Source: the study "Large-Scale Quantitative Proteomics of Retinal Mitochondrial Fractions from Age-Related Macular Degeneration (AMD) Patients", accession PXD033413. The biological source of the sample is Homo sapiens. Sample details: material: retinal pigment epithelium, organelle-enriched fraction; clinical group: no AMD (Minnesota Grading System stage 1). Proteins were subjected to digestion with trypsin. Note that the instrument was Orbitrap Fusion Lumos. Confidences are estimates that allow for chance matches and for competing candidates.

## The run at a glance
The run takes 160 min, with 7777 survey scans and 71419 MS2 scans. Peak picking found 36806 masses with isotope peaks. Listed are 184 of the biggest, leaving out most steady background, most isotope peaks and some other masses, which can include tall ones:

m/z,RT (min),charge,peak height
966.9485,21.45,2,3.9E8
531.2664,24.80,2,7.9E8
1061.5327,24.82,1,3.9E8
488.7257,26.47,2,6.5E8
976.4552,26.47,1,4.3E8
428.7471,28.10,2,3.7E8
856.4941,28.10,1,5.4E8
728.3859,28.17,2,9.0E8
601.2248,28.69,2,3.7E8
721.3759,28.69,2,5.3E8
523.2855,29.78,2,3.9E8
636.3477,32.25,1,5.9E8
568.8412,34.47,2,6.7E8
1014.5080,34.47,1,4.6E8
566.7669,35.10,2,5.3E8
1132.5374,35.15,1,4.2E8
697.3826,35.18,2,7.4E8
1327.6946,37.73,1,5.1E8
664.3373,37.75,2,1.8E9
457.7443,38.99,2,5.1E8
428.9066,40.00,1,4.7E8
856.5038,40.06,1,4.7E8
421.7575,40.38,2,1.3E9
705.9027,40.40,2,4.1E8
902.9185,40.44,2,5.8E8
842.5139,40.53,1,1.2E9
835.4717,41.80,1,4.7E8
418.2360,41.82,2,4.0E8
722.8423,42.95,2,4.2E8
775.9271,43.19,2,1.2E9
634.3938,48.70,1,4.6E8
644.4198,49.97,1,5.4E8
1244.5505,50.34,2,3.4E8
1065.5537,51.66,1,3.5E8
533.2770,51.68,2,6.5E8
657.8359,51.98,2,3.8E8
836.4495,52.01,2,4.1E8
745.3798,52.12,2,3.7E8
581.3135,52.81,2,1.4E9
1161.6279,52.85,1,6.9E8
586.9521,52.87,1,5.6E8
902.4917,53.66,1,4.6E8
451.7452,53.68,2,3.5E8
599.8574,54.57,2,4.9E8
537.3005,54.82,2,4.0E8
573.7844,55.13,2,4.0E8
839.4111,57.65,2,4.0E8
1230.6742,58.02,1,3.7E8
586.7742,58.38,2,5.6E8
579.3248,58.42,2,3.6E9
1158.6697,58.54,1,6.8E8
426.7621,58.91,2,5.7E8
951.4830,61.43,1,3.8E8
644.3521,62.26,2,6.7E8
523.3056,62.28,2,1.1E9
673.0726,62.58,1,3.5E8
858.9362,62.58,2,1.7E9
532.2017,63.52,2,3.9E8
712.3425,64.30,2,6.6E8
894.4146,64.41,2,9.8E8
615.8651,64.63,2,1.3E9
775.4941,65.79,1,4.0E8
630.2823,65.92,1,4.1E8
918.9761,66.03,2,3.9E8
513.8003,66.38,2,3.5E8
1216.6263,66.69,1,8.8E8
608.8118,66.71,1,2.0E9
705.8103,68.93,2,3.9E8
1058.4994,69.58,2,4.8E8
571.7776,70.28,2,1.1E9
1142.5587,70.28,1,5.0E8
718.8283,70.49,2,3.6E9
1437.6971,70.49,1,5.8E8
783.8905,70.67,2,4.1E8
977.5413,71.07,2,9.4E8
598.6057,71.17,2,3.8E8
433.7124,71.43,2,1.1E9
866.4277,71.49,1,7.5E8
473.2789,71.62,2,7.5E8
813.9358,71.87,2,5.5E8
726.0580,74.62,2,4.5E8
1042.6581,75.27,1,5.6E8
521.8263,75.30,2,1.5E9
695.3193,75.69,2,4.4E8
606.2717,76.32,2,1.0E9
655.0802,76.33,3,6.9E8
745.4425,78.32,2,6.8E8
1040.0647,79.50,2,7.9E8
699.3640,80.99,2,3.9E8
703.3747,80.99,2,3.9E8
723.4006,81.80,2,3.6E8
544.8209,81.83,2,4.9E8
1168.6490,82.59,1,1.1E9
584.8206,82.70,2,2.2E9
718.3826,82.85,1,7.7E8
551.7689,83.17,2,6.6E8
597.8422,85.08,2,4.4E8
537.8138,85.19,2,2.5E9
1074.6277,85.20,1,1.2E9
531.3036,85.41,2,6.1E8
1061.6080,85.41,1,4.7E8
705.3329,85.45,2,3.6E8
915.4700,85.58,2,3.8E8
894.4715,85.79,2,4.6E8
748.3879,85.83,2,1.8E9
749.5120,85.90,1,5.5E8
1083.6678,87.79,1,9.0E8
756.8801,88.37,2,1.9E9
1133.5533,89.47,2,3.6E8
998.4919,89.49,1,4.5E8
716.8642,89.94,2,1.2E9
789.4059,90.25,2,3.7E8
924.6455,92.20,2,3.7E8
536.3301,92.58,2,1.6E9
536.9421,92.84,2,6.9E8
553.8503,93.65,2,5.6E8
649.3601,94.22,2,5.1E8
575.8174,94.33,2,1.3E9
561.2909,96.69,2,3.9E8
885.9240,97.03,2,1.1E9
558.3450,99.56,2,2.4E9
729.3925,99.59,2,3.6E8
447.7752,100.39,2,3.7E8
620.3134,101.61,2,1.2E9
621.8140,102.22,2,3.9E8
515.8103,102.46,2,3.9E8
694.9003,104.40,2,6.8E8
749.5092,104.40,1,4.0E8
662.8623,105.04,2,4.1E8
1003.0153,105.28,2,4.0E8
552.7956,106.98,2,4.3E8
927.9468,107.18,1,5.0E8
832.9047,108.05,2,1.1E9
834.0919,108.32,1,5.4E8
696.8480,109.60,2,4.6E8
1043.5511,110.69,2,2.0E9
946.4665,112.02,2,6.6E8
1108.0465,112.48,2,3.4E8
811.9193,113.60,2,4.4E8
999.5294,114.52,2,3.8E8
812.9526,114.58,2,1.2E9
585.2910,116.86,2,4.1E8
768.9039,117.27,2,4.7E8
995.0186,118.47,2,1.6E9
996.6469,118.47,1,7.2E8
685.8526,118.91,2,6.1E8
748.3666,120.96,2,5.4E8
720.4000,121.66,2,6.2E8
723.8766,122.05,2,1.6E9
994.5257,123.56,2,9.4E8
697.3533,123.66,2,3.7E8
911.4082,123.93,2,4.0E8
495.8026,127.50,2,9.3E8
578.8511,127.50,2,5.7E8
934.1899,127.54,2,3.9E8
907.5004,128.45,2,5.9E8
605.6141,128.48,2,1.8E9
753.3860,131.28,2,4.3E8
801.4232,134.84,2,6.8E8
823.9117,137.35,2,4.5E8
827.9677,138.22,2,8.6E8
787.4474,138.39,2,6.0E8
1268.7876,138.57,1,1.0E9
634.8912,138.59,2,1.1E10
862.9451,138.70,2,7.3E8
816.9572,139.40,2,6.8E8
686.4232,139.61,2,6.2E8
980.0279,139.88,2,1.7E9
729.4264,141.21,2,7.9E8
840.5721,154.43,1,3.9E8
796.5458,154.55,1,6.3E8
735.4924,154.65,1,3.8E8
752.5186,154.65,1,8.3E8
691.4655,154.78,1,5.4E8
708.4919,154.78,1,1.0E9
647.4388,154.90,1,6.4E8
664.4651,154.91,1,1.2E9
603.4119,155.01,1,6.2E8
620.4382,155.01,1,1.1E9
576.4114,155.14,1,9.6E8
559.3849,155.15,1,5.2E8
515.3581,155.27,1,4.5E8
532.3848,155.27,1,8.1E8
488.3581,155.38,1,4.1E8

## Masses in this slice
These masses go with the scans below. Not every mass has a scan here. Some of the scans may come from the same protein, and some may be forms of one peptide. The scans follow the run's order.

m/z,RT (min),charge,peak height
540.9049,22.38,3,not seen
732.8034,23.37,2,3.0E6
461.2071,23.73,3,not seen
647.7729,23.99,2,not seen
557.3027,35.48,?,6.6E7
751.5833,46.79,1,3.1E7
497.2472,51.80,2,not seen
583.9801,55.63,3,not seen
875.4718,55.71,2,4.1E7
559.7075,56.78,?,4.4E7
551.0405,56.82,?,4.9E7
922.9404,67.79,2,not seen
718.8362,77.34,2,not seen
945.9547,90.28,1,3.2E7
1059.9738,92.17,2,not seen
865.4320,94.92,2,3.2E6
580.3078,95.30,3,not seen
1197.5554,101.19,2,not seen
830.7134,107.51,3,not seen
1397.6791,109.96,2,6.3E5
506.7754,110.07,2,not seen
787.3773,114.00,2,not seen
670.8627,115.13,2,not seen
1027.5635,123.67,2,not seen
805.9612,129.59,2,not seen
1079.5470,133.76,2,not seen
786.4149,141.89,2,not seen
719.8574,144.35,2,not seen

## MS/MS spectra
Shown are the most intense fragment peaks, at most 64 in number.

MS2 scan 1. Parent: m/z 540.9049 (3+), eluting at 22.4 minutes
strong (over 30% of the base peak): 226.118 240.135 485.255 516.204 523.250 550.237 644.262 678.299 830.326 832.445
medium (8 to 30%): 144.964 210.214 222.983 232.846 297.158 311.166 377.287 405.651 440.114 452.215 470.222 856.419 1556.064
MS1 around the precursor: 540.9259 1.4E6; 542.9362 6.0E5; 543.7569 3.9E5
Labelled peaks:
550.237: y4
678.299: y5
516.204: b4
644.262: b6
830.326: b8
Putative peptide: RDEDAGEGIQC(+57.02)SQR
Match probability: 90%
Protein: Endosomal/lysosomal proton channel TMEM175 (TMEM175, Q9BSA9)

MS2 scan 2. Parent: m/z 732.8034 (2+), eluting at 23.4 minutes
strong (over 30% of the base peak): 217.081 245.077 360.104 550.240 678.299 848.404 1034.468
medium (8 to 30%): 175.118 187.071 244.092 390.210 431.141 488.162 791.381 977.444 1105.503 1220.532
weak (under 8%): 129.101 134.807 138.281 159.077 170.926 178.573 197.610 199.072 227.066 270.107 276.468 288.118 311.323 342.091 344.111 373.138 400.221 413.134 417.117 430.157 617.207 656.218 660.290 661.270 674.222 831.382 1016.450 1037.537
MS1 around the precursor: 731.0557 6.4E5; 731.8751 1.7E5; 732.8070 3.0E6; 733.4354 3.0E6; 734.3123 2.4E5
Against scan 1, this peptide measures about 156.10 Da lighter. Recurring here: that scan's y4 and y5. Moved by the same mass: that scan's b4 to 360.104 (b3 here), b6 to 488.162 (b5 here), b8 to 674.222 (b7 here).
Labelled peaks:
175.118: y1
390.210: y3
550.240: y4
678.299: y5
791.381: y6
848.404: y7
977.444: y8
1034.468: y9
1105.503: y10
1220.532: y11
245.077: b2
360.104: b3
431.141: b4
488.162: b5
617.207: b6
674.222: b7
660.290: y5-18
661.270: y5-17
831.382: y7-17
1016.450: y9-18
227.066: b2-18
342.091: b3-18
413.134: b4-18
656.218: b7-18
217.081: a2
159.077: internal-DA-28
187.071: internal-DA
244.092: internal-DAG
373.138: internal-EDAG
Putative peptide: DEDAGEGIQC(+57.02)SQR
Match probability: 99%
Protein: Endosomal/lysosomal proton channel TMEM175 (TMEM175, Q9BSA9)

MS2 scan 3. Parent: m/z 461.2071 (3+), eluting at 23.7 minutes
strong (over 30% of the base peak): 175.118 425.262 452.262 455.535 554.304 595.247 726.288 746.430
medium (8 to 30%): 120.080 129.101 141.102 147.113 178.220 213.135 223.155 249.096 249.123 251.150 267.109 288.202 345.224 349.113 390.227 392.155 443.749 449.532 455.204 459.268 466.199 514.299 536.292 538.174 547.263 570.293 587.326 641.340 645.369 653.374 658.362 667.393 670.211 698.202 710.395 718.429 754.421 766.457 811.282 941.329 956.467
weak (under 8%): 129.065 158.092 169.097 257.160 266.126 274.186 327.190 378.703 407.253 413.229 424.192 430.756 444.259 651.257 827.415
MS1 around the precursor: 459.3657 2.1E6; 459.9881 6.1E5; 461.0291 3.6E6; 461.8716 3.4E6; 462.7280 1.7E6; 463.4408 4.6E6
Labelled peaks:
175.118: y1
288.202: y2
425.262: y3
213.135: y3(2+)
554.304: y4
667.393: y5
827.415: y6
956.467: y7
547.263: y8(2+)
158.092: y1-17
407.253: y3-18
536.292: y4-18
538.174: b4-17
698.202: b5-17
349.113: b5-18(2+)
811.282: b6-17
595.247: b9-18(2+)
455.204: precursor-18(3+)
455.535: precursor-17(3+)
Putative peptide: QC(+57.02)HEC(+57.02)IEHIR
Match probability: 99%
Protein: Probable serine carboxypeptidase CPVL (CPVL, Q9H3G5)

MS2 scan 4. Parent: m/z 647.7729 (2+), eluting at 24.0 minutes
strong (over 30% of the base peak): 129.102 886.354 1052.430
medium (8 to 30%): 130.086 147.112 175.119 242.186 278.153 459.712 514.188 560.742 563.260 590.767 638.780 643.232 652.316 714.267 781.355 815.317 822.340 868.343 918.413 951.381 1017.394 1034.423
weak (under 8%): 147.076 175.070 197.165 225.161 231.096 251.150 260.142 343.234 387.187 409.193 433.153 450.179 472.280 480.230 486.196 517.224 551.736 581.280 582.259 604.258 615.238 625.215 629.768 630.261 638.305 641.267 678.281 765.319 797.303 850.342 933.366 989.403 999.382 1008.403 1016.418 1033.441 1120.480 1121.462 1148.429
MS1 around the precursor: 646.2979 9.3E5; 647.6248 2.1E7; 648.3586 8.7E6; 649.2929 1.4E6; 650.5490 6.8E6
Labelled peaks:
147.112: y1
278.153: y2
409.193: y3
480.230: y4
581.280: y5
652.316: y6
781.355: y7
918.413: y8
459.712: y8(2+)
1033.441: y9
517.224: y9(2+)
1120.480: y10
560.742: y10(2+)
604.258: y11(2+)
175.070: b2
514.188: b5
643.232: b6
714.267: b7
815.317: b8
886.354: b9
1017.394: b10
1148.429: b11
129.102: y1-18
130.086: y1-17
260.142: y2-18
1016.418: y9-17
551.736: y10-18(2+)
625.215: b6-18
797.303: b8-18
868.343: b9-18
999.382: b10-18
147.076: a2
486.196: a5
615.238: a6
989.403: a10
Putative peptide: SSSDHEATAMMK
Match probability: 99%
Protein: Outer mitochondrial transmembrane helix translocase (ATAD1, Q8NBU5)
Probably mixed in: LKTEGSDLC(+57.02)DR (2+), giving y1 175.119, b2 242.186, b3 343.234, y3 450.179, y4 563.260, y6 765.319, y7 822.340, y8 951.381, y9 1052.430

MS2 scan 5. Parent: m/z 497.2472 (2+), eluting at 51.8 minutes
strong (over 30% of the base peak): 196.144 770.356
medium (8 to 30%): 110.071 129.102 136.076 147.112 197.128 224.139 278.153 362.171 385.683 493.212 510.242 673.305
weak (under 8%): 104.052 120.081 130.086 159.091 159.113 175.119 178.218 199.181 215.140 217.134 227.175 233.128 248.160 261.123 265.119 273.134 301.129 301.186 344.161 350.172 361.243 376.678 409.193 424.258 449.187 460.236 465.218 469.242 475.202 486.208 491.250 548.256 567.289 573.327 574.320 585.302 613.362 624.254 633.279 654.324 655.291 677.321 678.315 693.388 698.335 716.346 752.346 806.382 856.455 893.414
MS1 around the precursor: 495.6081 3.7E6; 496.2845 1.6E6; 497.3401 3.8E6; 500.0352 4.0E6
Labelled peaks: no ion series assigned
Putative peptide: none found

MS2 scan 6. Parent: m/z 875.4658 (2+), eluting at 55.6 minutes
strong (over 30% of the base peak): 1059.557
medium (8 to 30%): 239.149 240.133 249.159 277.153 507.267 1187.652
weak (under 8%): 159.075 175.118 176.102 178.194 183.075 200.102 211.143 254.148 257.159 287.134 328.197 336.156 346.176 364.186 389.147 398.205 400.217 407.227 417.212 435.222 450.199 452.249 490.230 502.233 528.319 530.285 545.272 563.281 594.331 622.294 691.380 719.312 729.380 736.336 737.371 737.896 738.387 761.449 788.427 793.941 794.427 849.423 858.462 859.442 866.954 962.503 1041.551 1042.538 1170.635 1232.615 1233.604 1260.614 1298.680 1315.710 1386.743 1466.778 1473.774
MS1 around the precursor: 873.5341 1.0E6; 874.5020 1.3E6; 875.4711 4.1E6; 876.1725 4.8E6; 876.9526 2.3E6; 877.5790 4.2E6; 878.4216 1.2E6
Labelled peaks:
175.118: y1
507.267: y4
622.294: y5
736.336: y6
849.423: y7
962.503: y8
1059.557: y9
530.285: y9(2+)
1187.652: y10
594.331: y10(2+)
1315.710: y11
1386.743: y12
1473.774: y13
793.941: y14(2+)
277.153: b2
364.186: b3
435.222: b4
563.281: b5
691.380: b6
788.427: b7
719.312: y6-17
1041.551: y9-18
1042.538: y9-17
1170.635: y10-17
1298.680: y11-17
346.176: b3-18
417.212: b4-18
545.272: b5-18
249.159: a2
407.227: a4
866.954: precursor-17(2+)
159.075: internal-SA
200.102: internal-AQ
211.143: internal-PL
257.159: internal-QK
287.134: internal-SAQ
328.197: internal-AQK
400.217: internal-LSAQ
Putative peptide: YLSAQKPLLNDGQFR
Match probability: 99%
Protein: Carnitine O-palmitoyltransferase 2, mitochondrial (CPT2, P23786)

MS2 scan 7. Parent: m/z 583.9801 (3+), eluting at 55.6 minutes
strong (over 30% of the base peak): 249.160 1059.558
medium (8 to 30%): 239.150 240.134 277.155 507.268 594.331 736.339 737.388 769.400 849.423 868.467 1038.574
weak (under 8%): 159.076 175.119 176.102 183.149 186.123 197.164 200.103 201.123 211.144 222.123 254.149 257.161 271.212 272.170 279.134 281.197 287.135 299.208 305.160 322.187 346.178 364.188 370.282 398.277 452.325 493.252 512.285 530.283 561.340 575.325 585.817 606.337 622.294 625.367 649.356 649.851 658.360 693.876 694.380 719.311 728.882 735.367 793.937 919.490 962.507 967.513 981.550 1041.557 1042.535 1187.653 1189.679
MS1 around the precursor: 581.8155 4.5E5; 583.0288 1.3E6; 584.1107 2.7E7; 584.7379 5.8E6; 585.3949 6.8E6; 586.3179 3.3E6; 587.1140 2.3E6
The same neutral mass as scan 6, in a different charge state and at about the same time. Shared peaks include scan 6's y6, y7, y8, y9, y9(2+), y10, y10(2+) and y14(2+).
Labelled peaks:
175.119: y1
322.187: y2
507.268: y4
622.294: y5
736.339: y6
849.423: y7
962.507: y8
1059.558: y9
530.283: y9(2+)
1187.653: y10
594.331: y10(2+)
658.360: y11(2+)
693.876: y12(2+)
737.388: y13(2+)
793.937: y14(2+)
277.155: b2
364.188: b3
305.160: y2-17
719.311: y6-17
1041.557: y9-18
1042.535: y9-17
585.817: y10-17(2+)
649.356: y11-18(2+)
649.851: y11-17(2+)
728.882: y13-17(2+)
346.178: b3-18
249.160: a2
159.076: internal-SA
183.149: internal-PL-28
200.103: internal-AQ
201.123: internal-LS
211.144: internal-PL
257.161: internal-QK
287.135: internal-SAQ
452.325: internal-KPLL
694.380: y12(2+) M+1
Putative peptide: YLSAQKPLLNDGQFR
Match probability: 99%
Protein: Carnitine O-palmitoyltransferase 2, mitochondrial (CPT2, P23786)

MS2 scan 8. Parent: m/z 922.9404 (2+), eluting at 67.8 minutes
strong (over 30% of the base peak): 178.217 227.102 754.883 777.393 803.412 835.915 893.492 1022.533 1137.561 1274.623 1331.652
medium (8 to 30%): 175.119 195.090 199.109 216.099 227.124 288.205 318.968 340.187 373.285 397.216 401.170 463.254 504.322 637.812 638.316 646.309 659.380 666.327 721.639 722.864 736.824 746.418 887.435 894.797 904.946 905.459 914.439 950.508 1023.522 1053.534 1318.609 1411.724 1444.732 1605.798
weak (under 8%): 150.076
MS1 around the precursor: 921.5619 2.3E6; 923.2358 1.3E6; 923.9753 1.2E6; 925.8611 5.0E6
Labelled peaks:
175.119: y1
659.380: y6
746.418: y7
893.492: y8
1022.533: y9
1137.561: y10
1274.623: y11
637.812: y11(2+)
1331.652: y12
666.327: y12(2+)
1444.732: y13
722.864: y13(2+)
835.915: y15(2+)
401.170: b4
914.439: precursor-17(2+)
195.090: internal-GH
199.109: internal-PE-28
227.102: internal-PE
340.187: internal-PEL
638.316: y11(2+) M+1
Putative peptide: SSPELGHDEFSTQALAR
Match probability: 99%
Protein: Spectrin beta chain, non-erythrocytic 2 (SPTBN2, O15020)

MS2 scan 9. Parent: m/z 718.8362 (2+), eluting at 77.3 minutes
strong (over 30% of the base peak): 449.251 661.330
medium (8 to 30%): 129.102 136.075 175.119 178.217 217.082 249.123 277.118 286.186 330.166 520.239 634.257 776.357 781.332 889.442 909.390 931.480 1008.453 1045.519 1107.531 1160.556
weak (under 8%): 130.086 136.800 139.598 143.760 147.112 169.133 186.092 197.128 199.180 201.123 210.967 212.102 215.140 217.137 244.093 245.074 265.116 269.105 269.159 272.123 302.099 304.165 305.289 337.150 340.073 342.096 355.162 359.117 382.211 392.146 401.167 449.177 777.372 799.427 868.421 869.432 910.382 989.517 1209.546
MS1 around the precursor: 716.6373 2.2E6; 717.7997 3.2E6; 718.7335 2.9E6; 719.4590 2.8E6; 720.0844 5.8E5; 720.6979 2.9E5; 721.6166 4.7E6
Labelled peaks:
286.186: y2
449.251: y3
889.442: y7
1045.519: y9
1160.556: y10
277.118: b2
392.146: b3
776.357: b7
269.159: y2-17
249.123: a2
272.123: internal-DGV
302.099: internal-EDG
401.167: internal-EDGV
136.075: immonium Y
Putative peptide: FEDGVLDPDYPR(+14.02)
Match probability: 65%
Protein: Vitronectin (VTN, P04004), if the peptide is right

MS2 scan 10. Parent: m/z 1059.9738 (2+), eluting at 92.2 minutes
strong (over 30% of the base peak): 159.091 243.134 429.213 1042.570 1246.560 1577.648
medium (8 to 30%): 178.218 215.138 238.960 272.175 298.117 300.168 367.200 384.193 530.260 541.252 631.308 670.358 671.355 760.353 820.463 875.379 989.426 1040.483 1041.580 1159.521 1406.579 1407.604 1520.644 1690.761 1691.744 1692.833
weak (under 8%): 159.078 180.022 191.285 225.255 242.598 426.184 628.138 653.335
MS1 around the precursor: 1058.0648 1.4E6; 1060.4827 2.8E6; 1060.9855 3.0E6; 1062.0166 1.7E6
Labelled peaks:
367.200: y3
530.260: y4
631.308: y5
760.353: y6
875.379: y7
989.426: y8
1159.521: y10
1246.560: y11
1406.579: y12
1520.644: y13
1577.648: y14
1690.761: y15
243.134: b2
429.213: b3
215.138: a2
272.175: internal-WL-28
300.168: internal-WL
159.091: immonium W
Putative peptide: LEWLGNC(+57.02)SGLNDETYGYK
Match probability: 99%
Protein: Sodium/potassium-transporting ATPase subunit beta-1 (ATP1B1, P05026)

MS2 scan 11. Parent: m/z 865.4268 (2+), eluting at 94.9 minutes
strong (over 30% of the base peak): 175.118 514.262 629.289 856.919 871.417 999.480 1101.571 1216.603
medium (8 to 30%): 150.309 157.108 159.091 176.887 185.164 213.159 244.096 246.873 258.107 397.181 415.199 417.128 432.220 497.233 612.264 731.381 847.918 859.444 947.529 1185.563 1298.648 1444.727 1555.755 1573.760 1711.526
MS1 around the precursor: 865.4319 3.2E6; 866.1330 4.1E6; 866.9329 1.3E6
Labelled peaks:
175.118: y1
432.220: y3
731.381: y5
859.444: y6
1101.571: y8
1216.603: y9
1444.727: y11
1573.760: y12
514.262: b4
629.289: b5
871.417: b7
999.480: b8
1185.563: b9
1298.648: b10
1555.755: b12
157.108: y1-18
415.199: y3-17
497.233: b4-17
612.264: b5-17
856.919: precursor-17(2+)
258.107: internal-EQ
159.091: immonium W
Putative peptide: RELDDLEQWIQER
Match probability: 99%
Protein: Spectrin beta chain, non-erythrocytic 2 (SPTBN2, O15020)

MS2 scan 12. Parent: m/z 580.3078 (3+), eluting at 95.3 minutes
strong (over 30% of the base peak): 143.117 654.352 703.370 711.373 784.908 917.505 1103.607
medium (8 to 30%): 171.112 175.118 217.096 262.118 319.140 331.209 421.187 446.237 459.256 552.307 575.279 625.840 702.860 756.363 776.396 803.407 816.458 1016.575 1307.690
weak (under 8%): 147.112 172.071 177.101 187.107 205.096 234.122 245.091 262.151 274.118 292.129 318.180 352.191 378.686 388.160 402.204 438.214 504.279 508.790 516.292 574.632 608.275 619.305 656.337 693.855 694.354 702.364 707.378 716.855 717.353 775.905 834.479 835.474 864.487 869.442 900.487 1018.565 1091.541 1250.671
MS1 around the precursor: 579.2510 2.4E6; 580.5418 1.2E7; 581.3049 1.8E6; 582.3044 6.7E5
Labelled peaks:
175.118: y1
331.209: y3
446.237: y4
575.279: y5
703.370: y6
352.191: y6(2+)
816.458: y7
917.505: y8
459.256: y8(2+)
1016.575: y9
508.790: y9(2+)
1103.607: y10
552.307: y10(2+)
1250.671: y11
625.840: y11(2+)
1307.690: y12
654.352: y12(2+)
711.373: y13(2+)
784.908: y14(2+)
171.112: b2
318.180: b3
900.487: y8-17
702.364: y13-18(2+)
702.860: y13-17(2+)
775.905: y14-18(2+)
776.396: y14-17(2+)
143.117: a2
574.632: precursor-17(3+)
172.071: internal-NG
177.101: internal-GF-28
187.107: internal-SV
205.096: internal-GF
234.122: internal-FN-28
262.118: internal-FN
274.118: internal-GFS-18
292.129: internal-GFS
319.140: internal-FNG
Putative peptide: GIFNGFSVTLKEDGVR
Match probability: 99%
Protein: Solute carrier family 25 member 3 (SLC25A3, Q00325)
Probably mixed in: KQELEEILHDLESR (3+), giving y2 262.151, y4 504.279, y5 619.305, y6 756.363, y7 869.442

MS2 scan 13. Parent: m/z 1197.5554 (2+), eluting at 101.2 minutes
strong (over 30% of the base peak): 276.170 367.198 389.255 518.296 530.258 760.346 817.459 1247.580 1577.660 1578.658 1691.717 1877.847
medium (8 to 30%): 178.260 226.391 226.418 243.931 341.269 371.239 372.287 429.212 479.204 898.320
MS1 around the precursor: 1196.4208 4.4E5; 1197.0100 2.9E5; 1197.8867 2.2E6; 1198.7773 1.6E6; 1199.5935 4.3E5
Relative to scan 10, the neutral mass is about 275.16 Da heavier. Recurring here: scan 10's y3, y4, y6 and y14. Moved by the same mass: that scan's b2 to 518.296 (b4 here).
Labelled peaks:
367.198: y3
530.258: y4
760.346: y6
1577.660: y14
276.170: b2
389.255: b3
518.296: b4
817.459: b6
371.239: b3-18
429.212: internal-LEW
Putative peptide: FKLEWLGNC(+57.02)SGLNDETYGYK
Match probability: 90%
Protein: Sodium/potassium-transporting ATPase subunit beta-1 (ATP1B1, P05026)

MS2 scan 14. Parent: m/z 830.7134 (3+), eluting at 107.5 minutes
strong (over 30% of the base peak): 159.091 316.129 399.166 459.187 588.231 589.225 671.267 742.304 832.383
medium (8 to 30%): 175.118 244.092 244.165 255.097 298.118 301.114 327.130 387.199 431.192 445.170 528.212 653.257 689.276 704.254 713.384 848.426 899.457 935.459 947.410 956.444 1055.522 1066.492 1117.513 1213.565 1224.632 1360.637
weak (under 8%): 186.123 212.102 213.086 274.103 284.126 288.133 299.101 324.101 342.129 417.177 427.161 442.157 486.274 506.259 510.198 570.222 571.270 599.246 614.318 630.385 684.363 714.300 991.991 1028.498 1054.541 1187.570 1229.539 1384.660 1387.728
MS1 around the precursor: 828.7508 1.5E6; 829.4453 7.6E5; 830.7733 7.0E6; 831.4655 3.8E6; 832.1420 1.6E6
Labelled peaks:
244.165: y2
506.259: y4
832.383: y7
947.410: y8
1117.513: y10
244.092: b2
614.318: b5
713.384: b6
899.457: b7
1028.498: b8
1066.492: b18(2+)
274.103: internal-TDG
327.130: internal-DPN
427.161: internal-WEE-18
442.157: internal-DPND
445.170: internal-WEE
589.225: internal-PNDFD
159.091: immonium W
Putative peptide: DQLKEVWEETDGLDPNDFDPK
Match probability: 99%
Protein: Nucleobindin-2 (NUCB2, P80303)

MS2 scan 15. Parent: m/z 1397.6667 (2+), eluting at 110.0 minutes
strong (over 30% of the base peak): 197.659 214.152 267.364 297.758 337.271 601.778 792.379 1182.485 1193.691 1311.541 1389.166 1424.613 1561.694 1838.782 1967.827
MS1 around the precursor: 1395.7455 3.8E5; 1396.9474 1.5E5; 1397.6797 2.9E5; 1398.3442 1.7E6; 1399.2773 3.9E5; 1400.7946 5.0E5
Labelled peaks:
792.379: y6
1182.485: y9
1311.541: y10
1424.613: y11
1561.694: y12
1838.782: y14
1389.166: precursor-17(2+)
Putative peptide: AALTSALSIQNYHLEC(+57.02)TETQAWMR
Match probability: 90%
Protein: Spectrin beta chain, non-erythrocytic 2 (SPTBN2, O15020)

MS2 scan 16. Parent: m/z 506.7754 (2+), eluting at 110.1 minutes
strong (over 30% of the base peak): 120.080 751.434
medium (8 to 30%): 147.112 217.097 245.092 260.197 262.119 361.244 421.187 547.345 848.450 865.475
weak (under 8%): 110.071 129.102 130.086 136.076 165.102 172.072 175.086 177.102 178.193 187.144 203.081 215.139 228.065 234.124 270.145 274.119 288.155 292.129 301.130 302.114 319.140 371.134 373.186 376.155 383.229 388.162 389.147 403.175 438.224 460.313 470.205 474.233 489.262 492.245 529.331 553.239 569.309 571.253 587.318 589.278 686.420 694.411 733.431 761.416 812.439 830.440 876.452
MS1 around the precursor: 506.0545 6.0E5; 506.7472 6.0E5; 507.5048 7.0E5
Labelled peaks:
147.112: y1
260.197: y2
361.244: y3
460.313: y4
547.345: y5
694.411: y6
751.434: y7
865.475: y8
262.119: b2
319.140: b3
553.239: b5
129.102: y1-18
130.086: y1-17
529.331: y5-18
848.450: y8-17
245.092: b2-17
301.130: b3-18
302.114: b3-17
234.124: a2
172.072: internal-NG
187.144: internal-TL-28
215.139: internal-TL
270.145: internal-SVT-18
274.119: internal-GFS-18
288.155: internal-SVT
292.129: internal-GFS
120.080: immonium F
Putative peptide: FNGFSVTLK
Match probability: 99%
Protein: Solute carrier family 25 member 3 (SLC25A3, Q00325)

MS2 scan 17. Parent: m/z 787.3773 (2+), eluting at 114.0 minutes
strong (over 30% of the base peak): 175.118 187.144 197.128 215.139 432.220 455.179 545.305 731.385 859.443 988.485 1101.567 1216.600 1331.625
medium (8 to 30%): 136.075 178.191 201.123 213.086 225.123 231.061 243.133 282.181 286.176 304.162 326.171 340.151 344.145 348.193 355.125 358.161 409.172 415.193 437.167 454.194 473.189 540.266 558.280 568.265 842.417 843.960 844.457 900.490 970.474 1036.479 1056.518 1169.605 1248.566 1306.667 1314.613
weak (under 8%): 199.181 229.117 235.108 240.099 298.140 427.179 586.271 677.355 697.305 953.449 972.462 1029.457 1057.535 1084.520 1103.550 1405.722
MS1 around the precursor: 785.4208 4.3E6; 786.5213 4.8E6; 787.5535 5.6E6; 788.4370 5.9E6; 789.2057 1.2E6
Relative to scan 11, this peptide measures about 156.10 Da lighter. The peaks in common include that scan's y1, y3, y5, y6, y8 and y9. Moved by the same mass: scan 11's b4 to 358.161 (b3 here), b5 to 473.189 (b4 here), b9 to 1029.457 (b8 here).
Labelled peaks:
175.118: y1
304.162: y2
432.220: y3
545.305: y4
731.385: y5
859.443: y6
988.485: y7
1101.567: y8
1216.600: y9
1331.625: y10
243.133: b2
358.161: b3
473.189: b4
586.271: b5
1029.457: b8
415.193: y3-17
842.417: y6-17
970.474: y7-18
225.123: b2-18
340.151: b3-18
455.179: b4-18
568.265: b5-18
697.305: b6-18
215.139: a2
558.280: a5
201.123: internal-LD-28
229.117: internal-LD
231.061: internal-DD
344.145: internal-LDD
Putative peptide: ELDDLEQWIQER
Match probability: 99%
Protein: Spectrin beta chain, non-erythrocytic 2 (SPTBN2, O15020)
Probably mixed in: TLAYLLPAIVHINHQPYLER (3+), giving b3 286.176, y8 1056.518, y9 1169.605, y10 1306.667

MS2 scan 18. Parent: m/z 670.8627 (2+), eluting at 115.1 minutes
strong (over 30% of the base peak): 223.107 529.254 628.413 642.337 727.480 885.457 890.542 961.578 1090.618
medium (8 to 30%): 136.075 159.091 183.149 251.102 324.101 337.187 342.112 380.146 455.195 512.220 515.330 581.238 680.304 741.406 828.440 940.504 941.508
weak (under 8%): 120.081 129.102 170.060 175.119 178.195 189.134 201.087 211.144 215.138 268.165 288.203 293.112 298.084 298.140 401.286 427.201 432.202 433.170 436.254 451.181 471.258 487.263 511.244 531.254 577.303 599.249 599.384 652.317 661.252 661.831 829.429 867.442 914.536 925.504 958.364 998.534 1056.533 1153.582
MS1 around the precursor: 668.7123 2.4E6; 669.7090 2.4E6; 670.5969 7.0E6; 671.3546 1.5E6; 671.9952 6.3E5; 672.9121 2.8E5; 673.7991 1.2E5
Labelled peaks:
189.134: y1
288.203: y2
401.286: y3
515.330: y4
628.413: y5
727.480: y6
890.542: y7
961.578: y8
1090.618: y9
251.102: b2
380.146: b3
451.181: b4
433.170: b4-18
223.107: a2
136.075: immonium Y
Putative peptide: SYEAYVLNIVR(+14.02)
Match probability: 90%
Protein: Sodium/potassium-transporting ATPase subunit beta-1 (ATP1B1, P05026)

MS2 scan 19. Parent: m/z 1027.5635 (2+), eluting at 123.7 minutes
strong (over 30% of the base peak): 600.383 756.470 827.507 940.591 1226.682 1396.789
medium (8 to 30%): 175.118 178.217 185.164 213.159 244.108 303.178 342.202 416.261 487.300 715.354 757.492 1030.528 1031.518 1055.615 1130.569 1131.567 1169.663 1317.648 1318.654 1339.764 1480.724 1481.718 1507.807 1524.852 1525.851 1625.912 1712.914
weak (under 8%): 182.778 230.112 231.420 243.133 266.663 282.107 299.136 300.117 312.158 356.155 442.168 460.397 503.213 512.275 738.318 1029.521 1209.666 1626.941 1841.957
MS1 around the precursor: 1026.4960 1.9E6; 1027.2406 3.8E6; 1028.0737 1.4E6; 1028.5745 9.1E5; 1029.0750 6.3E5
Labelled peaks:
175.118: y1
303.178: y2
416.261: y3
487.300: y4
600.383: y5
756.470: y7
827.507: y8
940.591: y9
1055.615: y10
1169.663: y11
1226.682: y12
1339.764: y13
1396.789: y14
1524.852: y15
1625.912: y16
1712.914: y17
1841.957: y18
213.159: b2
342.202: b3
715.354: b7
1209.666: y12-17
1507.807: y15-17
512.275: b5-18
185.164: a2
230.112: internal-TQ
243.133: internal-IE
1525.851: y15 M+1
Putative peptide: VIESTQGLGNDLAGVLALQR
Match probability: 99%
Protein: Spectrin beta chain, non-erythrocytic 2 (SPTBN2, O15020)

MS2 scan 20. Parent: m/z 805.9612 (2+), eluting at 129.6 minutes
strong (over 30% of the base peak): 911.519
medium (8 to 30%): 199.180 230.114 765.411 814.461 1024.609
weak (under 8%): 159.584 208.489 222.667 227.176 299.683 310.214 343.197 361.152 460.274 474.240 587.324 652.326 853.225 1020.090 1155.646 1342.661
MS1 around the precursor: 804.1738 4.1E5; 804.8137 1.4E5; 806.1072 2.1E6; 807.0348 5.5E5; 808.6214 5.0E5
Labelled peaks:
460.274: y4
814.461: y8
911.519: y9
1024.609: y10
1155.646: y11
227.176: b2
587.324: b5
310.214: b3-18
199.180: a2
230.114: internal-TQ
343.197: internal-LTQ
361.152: internal-TQM
474.240: internal-LTQM
Putative peptide: LLTQMLPPSVAEALK
Match probability: 90%
Protein: Retinal guanylyl cyclase 1 (GUCY2D, Q02846)

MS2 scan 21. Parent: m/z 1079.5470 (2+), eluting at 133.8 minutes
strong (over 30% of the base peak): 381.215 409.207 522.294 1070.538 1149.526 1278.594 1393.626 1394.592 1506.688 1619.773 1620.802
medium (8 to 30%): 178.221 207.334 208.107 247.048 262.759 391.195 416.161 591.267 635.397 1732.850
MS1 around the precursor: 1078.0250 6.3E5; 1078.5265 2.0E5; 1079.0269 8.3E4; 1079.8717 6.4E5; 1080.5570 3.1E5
Labelled peaks:
391.195: y3
591.267: y5
1149.526: y11
1278.594: y12
1393.626: y13
1506.688: y14
1619.773: y15
1732.850: y16
208.107: b2-18
409.207: b4-17
522.294: b5-17
1070.538: precursor-18(2+)
Putative peptide: QPTVLILDEATSALDAESER
Match probability: 90%
Protein: Mitochondrial potassium channel ATP-binding subunit (ABCB8, Q9NUT2)

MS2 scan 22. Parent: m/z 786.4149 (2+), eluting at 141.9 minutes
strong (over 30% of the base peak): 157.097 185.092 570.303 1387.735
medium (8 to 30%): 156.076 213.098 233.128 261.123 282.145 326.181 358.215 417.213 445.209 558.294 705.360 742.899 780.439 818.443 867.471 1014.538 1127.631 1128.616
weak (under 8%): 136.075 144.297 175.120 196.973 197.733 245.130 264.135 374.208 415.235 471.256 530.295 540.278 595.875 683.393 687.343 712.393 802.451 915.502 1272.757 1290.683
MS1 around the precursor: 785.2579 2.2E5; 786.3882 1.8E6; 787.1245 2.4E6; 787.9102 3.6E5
Labelled peaks: no ion series assigned
Putative peptide: no reliable match

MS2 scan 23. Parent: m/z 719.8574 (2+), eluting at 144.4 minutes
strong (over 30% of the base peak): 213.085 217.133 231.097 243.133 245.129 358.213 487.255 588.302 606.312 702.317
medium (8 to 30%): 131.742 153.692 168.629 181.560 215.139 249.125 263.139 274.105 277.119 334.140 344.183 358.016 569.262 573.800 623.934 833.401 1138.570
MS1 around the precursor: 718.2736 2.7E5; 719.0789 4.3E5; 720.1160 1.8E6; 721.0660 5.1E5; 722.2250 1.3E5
Labelled peaks: no ion series assigned
Putative peptide: no peptide assigned

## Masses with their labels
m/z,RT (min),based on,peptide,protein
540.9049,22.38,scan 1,RDEDAGEGIQC(+57.02)SQR,TMEM175
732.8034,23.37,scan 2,DEDAGEGIQC(+57.02)SQR,TMEM175
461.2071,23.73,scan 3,QC(+57.02)HEC(+57.02)IEHIR,CPVL
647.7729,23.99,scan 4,SSSDHEATAMMK,ATAD1
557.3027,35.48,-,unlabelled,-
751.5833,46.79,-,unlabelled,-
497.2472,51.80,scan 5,unlabelled,-
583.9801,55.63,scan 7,YLSAQKPLLNDGQFR,CPT2
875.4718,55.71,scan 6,YLSAQKPLLNDGQFR,CPT2
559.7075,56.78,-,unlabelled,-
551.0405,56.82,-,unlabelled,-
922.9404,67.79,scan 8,SSPELGHDEFSTQALAR,SPTBN2
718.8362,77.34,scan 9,FEDGVLDPDYPR(+14.02) (uncertain),"VTN, if the peptide is right"
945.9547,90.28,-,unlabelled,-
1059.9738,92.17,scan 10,LEWLGNC(+57.02)SGLNDETYGYK,ATP1B1
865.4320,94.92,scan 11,RELDDLEQWIQER,SPTBN2
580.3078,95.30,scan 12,GIFNGFSVTLKEDGVR,SLC25A3
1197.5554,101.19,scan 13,FKLEWLGNC(+57.02)SGLNDETYGYK,ATP1B1
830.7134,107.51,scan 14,DQLKEVWEETDGLDPNDFDPK,NUCB2
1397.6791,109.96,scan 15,AALTSALSIQNYHLEC(+57.02)TETQAWMR,SPTBN2
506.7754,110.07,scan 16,FNGFSVTLK,SLC25A3
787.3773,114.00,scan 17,ELDDLEQWIQER,SPTBN2
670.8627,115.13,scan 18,SYEAYVLNIVR(+14.02),ATP1B1
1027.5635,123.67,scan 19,VIESTQGLGNDLAGVLALQR,SPTBN2
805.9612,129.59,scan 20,LLTQMLPPSVAEALK,GUCY2D
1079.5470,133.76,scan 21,QPTVLILDEATSALDAESER,ABCB8
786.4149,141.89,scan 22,unlabelled,-
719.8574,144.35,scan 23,unlabelled,-

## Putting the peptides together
- Scans 1 and 2: 2 peptides of Endosomal/lysosomal proton channel TMEM175 (TMEM175, Q9BSA9). These scans cover residues 22-35 of its 504 residues.
- Scans 8, 11, 15, 17 and 19: 5 peptides of Spectrin beta chain, non-erythrocytic 2 (SPTBN2, O15020). These scans cover residues 771-787, 952-975, 980-999 and 1701-1713 of its 2390 residues.
- Scans 10, 13 and 18: 3 peptides of Sodium/potassium-transporting ATPase subunit beta-1 (ATP1B1, P05026). These scans cover residues 97-107 and 151-170 of its 303 residues.
- Scans 12 and 16: 2 peptides of Solute carrier family 25 member 3 (SLC25A3, Q00325). These scans cover residues 102-117 of its 362 residues.